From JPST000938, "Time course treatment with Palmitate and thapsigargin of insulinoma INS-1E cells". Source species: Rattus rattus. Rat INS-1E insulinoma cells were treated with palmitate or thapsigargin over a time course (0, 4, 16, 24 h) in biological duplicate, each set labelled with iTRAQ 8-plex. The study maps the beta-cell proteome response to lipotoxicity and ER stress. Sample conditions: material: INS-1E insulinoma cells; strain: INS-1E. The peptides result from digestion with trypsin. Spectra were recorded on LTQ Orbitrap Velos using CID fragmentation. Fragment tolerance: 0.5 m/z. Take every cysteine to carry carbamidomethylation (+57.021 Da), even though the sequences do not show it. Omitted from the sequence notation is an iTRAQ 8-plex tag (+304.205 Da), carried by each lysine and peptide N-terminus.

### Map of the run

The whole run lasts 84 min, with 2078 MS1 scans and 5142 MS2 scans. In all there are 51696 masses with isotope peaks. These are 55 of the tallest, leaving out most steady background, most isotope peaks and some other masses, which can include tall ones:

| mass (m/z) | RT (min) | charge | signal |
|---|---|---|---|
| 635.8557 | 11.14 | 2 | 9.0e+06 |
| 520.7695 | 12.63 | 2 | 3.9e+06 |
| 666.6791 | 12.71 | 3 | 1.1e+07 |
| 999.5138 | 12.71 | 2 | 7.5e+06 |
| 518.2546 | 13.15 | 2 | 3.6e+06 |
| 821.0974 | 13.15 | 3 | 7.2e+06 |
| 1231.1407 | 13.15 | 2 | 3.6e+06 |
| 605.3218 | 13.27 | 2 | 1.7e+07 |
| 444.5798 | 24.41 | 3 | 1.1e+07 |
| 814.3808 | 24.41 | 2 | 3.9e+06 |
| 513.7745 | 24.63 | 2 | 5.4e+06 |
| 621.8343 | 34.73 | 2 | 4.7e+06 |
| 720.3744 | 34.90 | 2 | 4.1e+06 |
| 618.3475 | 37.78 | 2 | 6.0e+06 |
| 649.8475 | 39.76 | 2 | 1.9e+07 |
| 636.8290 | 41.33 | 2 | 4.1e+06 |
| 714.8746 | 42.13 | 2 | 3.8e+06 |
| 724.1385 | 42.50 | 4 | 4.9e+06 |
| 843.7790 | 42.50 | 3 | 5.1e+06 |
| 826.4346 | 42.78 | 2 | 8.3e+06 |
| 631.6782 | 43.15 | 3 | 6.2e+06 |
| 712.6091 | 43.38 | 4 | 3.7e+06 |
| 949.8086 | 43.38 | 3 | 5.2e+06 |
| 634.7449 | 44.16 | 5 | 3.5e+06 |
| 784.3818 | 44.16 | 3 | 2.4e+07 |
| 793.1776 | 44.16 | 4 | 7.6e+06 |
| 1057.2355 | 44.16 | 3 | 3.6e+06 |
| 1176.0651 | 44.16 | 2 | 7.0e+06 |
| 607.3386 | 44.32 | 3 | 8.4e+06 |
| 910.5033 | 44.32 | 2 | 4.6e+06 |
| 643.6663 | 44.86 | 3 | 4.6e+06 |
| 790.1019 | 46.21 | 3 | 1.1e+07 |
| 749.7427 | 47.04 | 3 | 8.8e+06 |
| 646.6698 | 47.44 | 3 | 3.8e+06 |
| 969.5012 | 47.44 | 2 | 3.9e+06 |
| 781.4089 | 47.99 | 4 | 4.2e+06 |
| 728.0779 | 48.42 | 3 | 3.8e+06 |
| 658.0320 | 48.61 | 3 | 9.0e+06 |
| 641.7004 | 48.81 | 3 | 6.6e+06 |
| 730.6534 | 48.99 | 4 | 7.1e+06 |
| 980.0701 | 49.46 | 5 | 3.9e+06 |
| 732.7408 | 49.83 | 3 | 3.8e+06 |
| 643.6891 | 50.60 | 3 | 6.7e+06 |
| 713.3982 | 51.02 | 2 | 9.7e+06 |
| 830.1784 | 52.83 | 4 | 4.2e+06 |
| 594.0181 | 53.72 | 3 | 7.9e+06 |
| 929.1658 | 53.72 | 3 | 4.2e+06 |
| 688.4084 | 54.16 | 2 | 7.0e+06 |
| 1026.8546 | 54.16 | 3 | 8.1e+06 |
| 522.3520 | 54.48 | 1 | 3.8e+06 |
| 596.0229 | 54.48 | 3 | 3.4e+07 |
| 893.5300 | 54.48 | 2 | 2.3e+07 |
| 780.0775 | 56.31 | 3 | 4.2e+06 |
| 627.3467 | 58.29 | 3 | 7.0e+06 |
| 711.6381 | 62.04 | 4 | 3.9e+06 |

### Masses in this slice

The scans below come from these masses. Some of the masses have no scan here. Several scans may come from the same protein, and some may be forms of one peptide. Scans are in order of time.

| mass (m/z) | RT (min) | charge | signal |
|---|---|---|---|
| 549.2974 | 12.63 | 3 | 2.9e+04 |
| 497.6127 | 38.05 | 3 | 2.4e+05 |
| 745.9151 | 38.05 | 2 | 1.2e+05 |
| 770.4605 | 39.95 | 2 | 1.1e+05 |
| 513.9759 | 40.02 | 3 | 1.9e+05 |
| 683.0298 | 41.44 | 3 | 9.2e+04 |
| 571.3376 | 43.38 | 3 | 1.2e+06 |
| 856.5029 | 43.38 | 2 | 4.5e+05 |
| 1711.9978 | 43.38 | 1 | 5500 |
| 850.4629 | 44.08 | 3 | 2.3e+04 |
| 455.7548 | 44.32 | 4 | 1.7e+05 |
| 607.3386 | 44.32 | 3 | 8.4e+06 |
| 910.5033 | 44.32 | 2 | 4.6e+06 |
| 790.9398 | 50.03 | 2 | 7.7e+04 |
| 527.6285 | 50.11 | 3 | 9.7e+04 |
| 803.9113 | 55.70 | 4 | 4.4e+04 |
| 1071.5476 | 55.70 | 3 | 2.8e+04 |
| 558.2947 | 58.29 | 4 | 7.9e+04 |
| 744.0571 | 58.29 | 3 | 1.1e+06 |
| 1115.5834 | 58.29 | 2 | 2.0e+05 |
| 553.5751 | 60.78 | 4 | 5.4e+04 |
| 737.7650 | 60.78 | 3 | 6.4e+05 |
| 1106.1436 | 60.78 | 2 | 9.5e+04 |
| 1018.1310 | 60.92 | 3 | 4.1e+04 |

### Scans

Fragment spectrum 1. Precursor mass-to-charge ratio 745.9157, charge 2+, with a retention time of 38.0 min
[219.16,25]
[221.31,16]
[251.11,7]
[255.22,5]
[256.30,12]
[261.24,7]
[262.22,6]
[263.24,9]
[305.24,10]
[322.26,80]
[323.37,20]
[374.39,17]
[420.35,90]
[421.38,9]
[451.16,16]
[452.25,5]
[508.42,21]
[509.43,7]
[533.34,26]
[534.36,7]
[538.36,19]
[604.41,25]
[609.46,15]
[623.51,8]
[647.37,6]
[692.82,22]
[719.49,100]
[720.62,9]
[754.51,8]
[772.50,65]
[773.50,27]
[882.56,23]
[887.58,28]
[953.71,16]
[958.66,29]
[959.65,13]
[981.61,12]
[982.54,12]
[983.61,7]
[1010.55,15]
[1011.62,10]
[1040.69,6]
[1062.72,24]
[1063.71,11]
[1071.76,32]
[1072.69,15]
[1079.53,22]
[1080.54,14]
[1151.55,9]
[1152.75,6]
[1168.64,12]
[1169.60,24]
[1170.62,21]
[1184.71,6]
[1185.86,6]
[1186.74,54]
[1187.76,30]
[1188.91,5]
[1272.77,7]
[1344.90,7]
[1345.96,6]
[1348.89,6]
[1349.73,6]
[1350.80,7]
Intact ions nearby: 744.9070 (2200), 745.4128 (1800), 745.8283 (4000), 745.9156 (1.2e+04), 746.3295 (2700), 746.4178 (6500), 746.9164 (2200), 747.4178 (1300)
Assigned peaks:
538.36: y2
609.46: y3
772.50: y4
887.58: y5
958.66: y6
1071.76: y7
420.35: b1
533.34: b2
604.41: b3
719.49: b4
882.56: b5
953.71: b6
1040.69: b7
754.51: y4-H2O
421.38: b1+i
534.36: b2+i
720.62: b4+i
773.50: y4+i
959.65: y6+i
1072.69: y7+i
Possible peptides: {"DLADYASK": 0.99}

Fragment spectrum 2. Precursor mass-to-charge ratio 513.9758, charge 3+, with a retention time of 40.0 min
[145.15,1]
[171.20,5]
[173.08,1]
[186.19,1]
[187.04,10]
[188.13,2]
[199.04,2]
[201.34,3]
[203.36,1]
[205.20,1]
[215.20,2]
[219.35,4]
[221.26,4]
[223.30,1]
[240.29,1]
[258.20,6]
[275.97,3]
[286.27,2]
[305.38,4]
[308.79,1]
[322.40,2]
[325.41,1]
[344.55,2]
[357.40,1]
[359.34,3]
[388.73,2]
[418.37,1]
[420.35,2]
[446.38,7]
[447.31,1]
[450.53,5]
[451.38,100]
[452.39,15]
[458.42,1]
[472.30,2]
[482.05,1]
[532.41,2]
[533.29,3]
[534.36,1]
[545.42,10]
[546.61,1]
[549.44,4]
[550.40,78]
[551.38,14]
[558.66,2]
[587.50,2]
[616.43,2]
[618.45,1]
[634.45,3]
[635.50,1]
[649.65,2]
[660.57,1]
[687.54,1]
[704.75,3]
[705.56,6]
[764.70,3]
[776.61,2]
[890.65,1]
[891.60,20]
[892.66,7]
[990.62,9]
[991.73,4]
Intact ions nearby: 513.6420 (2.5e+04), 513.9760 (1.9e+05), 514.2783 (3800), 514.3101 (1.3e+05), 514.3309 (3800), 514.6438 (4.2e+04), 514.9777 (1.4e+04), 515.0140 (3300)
Assigned peaks:
451.38: y1
550.40: y2
275.97: y2^2
649.65: y3
764.70: y4
420.35: b1
634.45: b3
705.56: b4
388.73: b5^2
891.60: b6
446.38: b6^2
990.62: b7
545.42: b8^2
452.39: y1+i
551.38: y2+i
635.50: b3+i
892.66: b6+i
991.73: b7+i
Possible peptides: {"DLTAADVVK": 0.99}

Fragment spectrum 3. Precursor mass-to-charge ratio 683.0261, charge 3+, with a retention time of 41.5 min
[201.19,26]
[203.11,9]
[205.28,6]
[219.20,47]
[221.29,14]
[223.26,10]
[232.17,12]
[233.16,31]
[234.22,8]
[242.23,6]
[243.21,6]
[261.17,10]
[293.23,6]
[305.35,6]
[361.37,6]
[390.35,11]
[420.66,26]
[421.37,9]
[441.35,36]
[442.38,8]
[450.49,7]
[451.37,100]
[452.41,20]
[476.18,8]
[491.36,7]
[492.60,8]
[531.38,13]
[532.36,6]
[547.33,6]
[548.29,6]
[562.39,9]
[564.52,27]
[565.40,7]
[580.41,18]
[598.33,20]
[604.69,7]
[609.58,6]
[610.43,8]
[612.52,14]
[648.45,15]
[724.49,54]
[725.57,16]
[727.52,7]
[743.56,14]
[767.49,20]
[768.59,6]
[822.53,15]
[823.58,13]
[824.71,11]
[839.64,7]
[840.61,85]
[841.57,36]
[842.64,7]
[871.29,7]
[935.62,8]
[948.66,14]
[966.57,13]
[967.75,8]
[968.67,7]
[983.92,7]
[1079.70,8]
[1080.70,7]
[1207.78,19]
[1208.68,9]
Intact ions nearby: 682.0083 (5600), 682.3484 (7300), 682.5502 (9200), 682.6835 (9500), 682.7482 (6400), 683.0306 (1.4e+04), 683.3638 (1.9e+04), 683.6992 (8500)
Assigned peaks: none made
Possible peptides: not identified

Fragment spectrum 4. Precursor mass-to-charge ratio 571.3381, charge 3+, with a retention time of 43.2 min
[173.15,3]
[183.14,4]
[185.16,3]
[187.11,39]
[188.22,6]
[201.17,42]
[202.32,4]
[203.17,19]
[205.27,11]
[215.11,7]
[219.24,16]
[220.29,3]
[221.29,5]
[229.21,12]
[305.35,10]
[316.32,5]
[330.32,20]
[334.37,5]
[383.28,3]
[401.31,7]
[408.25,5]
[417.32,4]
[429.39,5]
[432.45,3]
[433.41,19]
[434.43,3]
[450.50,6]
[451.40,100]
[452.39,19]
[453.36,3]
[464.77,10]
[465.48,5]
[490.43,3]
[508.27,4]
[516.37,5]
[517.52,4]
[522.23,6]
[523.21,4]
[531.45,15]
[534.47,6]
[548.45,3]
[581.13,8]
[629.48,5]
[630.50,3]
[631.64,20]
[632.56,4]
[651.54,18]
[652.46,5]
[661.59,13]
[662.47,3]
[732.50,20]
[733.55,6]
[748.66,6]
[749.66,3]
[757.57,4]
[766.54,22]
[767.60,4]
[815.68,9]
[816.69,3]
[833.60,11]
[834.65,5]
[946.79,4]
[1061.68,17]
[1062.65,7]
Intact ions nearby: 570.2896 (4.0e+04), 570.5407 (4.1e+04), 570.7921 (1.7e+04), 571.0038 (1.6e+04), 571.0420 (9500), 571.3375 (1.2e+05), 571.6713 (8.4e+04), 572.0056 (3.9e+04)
Assigned peaks:
451.40: y1
651.54: y3
766.54: y4
433.41: b1
548.45: b2
661.59: b3
732.50: b4
833.60: b5
417.32: b5^2
946.79: b6
1061.68: b7
534.47: y2-H2O
464.77: b6-H2O^2
531.45: b7^2 or b2-NH3
631.64: b9^2 or y9-H2O^2
452.39: y1+i
652.46: y3+i
662.47: b3+i
733.55: b4+i
767.60: y4+i
834.65: b5+i
1062.65: b7+i
Possible peptides: {"QDLATLDVTK": 0.99}

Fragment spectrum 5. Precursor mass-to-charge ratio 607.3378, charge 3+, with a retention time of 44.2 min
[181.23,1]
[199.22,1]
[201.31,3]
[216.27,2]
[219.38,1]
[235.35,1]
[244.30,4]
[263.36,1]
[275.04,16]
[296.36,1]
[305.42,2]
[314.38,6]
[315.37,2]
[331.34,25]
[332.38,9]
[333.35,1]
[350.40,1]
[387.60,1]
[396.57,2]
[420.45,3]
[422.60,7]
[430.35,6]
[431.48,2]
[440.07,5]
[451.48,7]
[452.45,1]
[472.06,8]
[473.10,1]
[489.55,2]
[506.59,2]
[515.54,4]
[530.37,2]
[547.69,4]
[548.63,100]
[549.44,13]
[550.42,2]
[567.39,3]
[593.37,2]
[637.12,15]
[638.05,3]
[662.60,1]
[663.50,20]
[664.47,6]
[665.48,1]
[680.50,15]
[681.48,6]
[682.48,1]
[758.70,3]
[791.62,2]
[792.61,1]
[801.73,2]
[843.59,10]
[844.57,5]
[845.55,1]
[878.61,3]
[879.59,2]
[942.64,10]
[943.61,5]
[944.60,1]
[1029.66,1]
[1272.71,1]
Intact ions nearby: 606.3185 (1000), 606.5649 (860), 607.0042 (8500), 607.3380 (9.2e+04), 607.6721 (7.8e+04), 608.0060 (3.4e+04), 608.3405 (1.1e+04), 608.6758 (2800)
Assigned peaks:
451.48: y1
548.63: y2
275.04: y2^2
663.50: y3
791.62: y4
878.61: y5
440.07: y5^2
420.45: b1
567.39: b2
680.50: b3
843.59: b4
942.64: b5
472.06: b5^2
1029.66: b6
515.54: b6^2
1272.71: b8
637.12: b8^2
452.45: y1+i
664.47: y3+i
681.48: b3+i
792.61: y4+i
844.57: b4+i
879.59: y5+i
943.61: b5+i
Possible peptides: {"DFIYVSQDPK": 0.99}

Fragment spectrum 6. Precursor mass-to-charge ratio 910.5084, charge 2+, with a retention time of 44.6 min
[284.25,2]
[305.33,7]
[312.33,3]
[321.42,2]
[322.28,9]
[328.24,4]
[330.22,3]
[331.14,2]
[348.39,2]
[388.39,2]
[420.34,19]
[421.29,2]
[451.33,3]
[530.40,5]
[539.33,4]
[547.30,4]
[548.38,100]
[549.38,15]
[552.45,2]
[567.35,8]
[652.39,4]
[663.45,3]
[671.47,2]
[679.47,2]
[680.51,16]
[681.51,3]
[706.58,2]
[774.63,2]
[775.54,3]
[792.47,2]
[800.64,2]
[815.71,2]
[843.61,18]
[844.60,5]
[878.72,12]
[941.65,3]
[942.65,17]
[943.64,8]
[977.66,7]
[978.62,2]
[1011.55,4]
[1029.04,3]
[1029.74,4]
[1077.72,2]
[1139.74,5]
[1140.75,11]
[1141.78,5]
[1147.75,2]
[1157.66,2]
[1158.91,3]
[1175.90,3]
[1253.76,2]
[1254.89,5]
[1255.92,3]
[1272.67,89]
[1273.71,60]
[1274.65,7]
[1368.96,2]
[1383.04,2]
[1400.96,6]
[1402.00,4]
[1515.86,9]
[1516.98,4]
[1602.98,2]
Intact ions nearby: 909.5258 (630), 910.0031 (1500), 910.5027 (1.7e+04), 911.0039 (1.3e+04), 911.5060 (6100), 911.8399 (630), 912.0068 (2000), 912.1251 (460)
The same neutral mass as scan 5, in a different charge state and at about the same time. Recurring here: scan 5's b4, b5, b6, b8, y1, y2, y3 and y5.
Assigned peaks:
451.33: y1
548.38: y2
663.45: y3
878.72: y5
977.66: y6
1140.75: y7
1400.96: y9
420.34: b1
567.35: b2
680.51: b3
843.61: b4
942.65: b5
1029.74: b6
1157.66: b7
1272.67: b8
530.40: y2-H2O
1011.55: b6-H2O
1139.74: b7-H2O
1254.89: b8-H2O
539.33: a2
652.39: a3
421.29: b1+i
681.51: b3+i
844.60: b4+i
943.64: b5+i
978.62: y6+i
1141.78: y7+i
1255.92: b8-H2O+i
1273.71: b8+i
1402.00: y9+i
Possible peptides: {"DFIYVSQDPK": 0.99}

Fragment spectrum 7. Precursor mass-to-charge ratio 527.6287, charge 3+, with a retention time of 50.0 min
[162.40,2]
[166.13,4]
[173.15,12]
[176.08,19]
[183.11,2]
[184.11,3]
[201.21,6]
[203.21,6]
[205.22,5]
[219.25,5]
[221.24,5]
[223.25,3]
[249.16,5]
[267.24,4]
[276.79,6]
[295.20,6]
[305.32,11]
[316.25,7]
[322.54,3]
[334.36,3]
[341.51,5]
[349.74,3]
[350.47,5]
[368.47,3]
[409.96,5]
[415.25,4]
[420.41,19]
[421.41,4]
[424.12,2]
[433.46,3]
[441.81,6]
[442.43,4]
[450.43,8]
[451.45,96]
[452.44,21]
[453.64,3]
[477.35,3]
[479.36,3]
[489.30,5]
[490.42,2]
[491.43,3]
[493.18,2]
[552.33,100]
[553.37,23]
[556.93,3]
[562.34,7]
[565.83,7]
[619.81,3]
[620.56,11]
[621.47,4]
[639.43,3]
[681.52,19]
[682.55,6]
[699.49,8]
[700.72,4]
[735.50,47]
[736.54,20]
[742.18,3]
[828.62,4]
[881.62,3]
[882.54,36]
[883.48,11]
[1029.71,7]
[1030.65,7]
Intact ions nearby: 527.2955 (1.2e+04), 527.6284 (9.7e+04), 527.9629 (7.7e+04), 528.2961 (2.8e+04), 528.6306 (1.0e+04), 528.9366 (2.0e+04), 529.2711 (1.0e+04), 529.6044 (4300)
Assigned peaks:
451.45: y1
552.33: y2
699.49: y3
420.41: b1
620.56: b3
735.50: b4
882.54: b5
1029.71: b6
681.52: y3-H2O
479.36: a2
421.41: b1+i
452.44: y1+i
553.37: y2+i
621.47: b3+i
736.54: b4+i
883.48: b5+i
Possible peptides: {"DSLDFFTK": 0.99}

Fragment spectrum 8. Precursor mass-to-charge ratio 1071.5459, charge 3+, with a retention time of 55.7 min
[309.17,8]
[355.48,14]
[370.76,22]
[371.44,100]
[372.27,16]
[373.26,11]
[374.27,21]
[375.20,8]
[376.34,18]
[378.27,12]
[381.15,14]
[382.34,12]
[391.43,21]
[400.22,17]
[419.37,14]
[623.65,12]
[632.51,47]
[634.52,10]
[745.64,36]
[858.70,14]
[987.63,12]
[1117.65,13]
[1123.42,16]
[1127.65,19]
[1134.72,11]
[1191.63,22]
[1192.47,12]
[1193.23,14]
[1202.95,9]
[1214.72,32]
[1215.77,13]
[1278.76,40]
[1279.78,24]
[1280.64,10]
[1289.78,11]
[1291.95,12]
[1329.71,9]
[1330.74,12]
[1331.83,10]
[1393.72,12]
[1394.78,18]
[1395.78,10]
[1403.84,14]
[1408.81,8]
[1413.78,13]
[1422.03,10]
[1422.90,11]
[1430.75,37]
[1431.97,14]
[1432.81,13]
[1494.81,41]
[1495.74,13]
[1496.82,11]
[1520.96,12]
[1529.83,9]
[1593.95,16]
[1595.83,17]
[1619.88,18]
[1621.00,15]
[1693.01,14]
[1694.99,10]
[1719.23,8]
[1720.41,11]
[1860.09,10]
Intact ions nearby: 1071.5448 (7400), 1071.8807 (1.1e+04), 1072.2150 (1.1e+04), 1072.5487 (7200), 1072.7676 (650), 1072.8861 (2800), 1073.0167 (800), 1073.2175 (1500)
Assigned peaks:
371.44: y3
632.51: y5
745.64: y6
858.70: y7
987.63: y8
1134.72: y9
1191.63: y10
1278.76: y11
1393.72: y12
1494.81: y13
1593.95: y14
1693.01: y15
419.37: b1
1520.96: b11
1619.88: b12
1719.23: b13
1117.65: y9-NH3
1289.78: b9-NH3
1403.84: b10-H2O
391.43: a1
1422.03: b23^2 or b10
372.27: y3+i
1192.47: y10+i
1279.78: y11+i
1495.74: y13+i
1621.00: b12+i
Possible peptides: {"NFGGVRIEEDVVVTDSGM(+15.99)ELLTCVPR": 0.99}

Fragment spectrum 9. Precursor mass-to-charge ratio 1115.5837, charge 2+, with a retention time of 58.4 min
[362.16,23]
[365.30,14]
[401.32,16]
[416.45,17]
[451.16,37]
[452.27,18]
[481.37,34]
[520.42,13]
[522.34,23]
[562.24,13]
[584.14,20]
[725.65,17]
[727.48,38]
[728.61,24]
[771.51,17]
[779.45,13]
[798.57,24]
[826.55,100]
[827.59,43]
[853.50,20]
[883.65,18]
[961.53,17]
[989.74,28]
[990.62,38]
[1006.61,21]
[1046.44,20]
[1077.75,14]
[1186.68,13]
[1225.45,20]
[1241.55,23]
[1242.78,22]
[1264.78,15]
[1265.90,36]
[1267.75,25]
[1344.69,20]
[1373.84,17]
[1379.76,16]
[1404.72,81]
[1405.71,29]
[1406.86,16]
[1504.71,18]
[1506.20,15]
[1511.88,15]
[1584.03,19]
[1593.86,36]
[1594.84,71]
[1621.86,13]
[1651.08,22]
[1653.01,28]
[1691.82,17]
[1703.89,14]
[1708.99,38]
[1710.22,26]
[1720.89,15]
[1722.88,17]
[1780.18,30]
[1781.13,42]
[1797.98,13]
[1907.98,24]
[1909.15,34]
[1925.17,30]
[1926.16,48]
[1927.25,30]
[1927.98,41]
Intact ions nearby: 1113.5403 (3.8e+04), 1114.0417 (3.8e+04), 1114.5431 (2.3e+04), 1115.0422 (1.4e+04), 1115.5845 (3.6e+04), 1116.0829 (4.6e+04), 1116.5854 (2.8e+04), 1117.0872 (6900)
Assigned peaks:
451.16: y1
522.34: y2
1241.55: y8
1404.72: y9
1651.08: y11
362.16: b1
727.48: b4
826.55: b5
989.74: b6
1265.90: b8
1379.76: b9
1593.86: b11
1708.99: b12
1703.89: y12-H2O
562.24: b3-H2O
1691.82: b12-NH3
481.37: a2
798.57: a5
961.53: a6
827.59: b5+i
1405.71: y9+i
Possible peptides: {"GFAFVYFENVDDAK": 0.99}

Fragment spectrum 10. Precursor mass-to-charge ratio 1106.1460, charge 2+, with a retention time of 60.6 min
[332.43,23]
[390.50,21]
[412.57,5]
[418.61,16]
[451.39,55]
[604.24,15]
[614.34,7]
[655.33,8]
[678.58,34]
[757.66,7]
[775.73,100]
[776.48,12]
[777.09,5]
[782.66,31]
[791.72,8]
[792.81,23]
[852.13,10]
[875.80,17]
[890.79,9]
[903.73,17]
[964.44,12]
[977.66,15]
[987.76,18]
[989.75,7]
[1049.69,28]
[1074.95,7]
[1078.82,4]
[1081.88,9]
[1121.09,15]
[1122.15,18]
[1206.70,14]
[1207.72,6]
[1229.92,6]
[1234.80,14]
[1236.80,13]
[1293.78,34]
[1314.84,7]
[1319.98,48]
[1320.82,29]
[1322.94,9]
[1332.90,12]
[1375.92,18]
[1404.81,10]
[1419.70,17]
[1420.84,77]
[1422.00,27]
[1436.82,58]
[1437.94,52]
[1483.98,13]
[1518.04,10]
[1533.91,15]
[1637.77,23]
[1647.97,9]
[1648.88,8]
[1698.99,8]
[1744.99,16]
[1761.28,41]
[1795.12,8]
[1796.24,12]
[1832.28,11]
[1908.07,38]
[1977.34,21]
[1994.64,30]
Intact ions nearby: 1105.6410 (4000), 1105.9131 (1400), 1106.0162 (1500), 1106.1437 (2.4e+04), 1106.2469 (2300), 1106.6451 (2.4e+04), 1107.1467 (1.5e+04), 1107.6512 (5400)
Assigned peaks:
451.39: y1
775.73: y4
890.79: y5
977.66: y6
1206.70: y8
604.24: y8^2
1319.98: y9
1420.84: y10
418.61: b1
791.72: b4
1234.80: b8
1436.82: b10
1647.97: b12
1761.28: b13
757.66: y4-H2O
987.76: b6-H2O
390.50: a1
678.58: y3 or b3
1533.91: y11 or b11
1207.72: y8+i
1320.82: y9+i
1422.00: y10+i
1437.94: b10+i
1648.88: b12+i
Possible peptides: {"IFLITLDNSDPNLK": 0.99}

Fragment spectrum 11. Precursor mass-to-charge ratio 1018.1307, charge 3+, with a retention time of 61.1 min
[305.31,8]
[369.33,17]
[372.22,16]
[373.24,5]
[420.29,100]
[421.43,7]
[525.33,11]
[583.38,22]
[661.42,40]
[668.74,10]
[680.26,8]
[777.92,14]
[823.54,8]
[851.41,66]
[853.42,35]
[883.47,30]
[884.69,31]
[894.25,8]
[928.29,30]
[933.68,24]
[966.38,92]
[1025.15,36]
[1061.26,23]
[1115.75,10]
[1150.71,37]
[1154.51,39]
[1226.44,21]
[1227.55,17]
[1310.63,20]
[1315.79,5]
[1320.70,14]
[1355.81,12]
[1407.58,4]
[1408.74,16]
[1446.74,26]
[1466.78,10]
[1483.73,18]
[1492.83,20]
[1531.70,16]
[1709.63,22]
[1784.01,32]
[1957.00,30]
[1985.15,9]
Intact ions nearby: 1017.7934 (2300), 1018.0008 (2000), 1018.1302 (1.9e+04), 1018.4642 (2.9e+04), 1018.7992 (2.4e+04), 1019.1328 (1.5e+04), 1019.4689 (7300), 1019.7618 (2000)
Assigned peaks: none made
Possible peptides: no reliable match

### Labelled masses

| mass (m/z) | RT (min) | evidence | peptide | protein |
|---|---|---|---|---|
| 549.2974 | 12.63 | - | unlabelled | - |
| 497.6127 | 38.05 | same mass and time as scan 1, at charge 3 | DLADYASK | Ube4a |
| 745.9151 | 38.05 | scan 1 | DLADYASK | Ube4a |
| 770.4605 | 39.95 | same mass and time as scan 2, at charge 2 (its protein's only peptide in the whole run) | DLTAADVVK | Ralbp1 (rests on one peptide) |
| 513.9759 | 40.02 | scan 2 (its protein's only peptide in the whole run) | DLTAADVVK | Ralbp1 (rests on one peptide) |
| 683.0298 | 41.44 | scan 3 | unlabelled | - |
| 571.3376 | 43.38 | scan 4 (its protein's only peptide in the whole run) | QDLATLDVTK | Eif2s3 (or a close relative) (rests on one peptide) |
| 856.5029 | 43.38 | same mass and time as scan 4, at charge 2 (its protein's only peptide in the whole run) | QDLATLDVTK | Eif2s3 (or a close relative) (rests on one peptide) |
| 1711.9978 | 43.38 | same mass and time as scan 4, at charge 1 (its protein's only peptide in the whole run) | QDLATLDVTK | Eif2s3 (or a close relative) (rests on one peptide) |
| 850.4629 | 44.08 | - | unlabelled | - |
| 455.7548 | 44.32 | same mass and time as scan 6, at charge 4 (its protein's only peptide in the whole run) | DFIYVSQDPK | Hadhb (rests on one peptide) |
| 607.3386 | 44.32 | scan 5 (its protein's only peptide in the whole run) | DFIYVSQDPK | Hadhb (rests on one peptide) |
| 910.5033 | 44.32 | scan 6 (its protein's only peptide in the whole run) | DFIYVSQDPK | Hadhb (rests on one peptide) |
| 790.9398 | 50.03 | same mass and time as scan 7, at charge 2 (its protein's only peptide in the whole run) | DSLDFFTK | Gnl3 (rests on one peptide) |
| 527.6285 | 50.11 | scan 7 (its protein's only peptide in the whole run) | DSLDFFTK | Gnl3 (rests on one peptide) |
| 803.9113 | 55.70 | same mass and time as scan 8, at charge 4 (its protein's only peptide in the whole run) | NFGGVRIEEDVVVTDSGM(+15.99)ELLTCVPR | Pepd (rests on one peptide) |
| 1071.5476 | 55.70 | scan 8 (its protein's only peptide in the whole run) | NFGGVRIEEDVVVTDSGM(+15.99)ELLTCVPR | Pepd (rests on one peptide) |
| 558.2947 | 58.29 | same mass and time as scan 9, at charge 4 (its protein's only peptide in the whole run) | GFAFVYFENVDDAK | Tra2b (rests on one peptide) |
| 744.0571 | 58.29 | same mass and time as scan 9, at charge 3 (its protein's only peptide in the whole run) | GFAFVYFENVDDAK | Tra2b (rests on one peptide) |
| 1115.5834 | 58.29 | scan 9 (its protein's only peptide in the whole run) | GFAFVYFENVDDAK | Tra2b (rests on one peptide) |
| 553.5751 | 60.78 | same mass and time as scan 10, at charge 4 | IFLITLDNSDPNLK | Ube4a |
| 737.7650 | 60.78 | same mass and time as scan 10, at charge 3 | IFLITLDNSDPNLK | Ube4a |
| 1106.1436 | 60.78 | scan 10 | IFLITLDNSDPNLK | Ube4a |
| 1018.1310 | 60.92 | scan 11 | unlabelled | - |

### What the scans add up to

- Scans 1 and 10: 2 peptides of Ubiquitin conjugation factor E4 A (Ube4a, Q6P7A2, Rattus norvegicus). These scans cover residues 91-104 and 767-774 of its 1066 residues.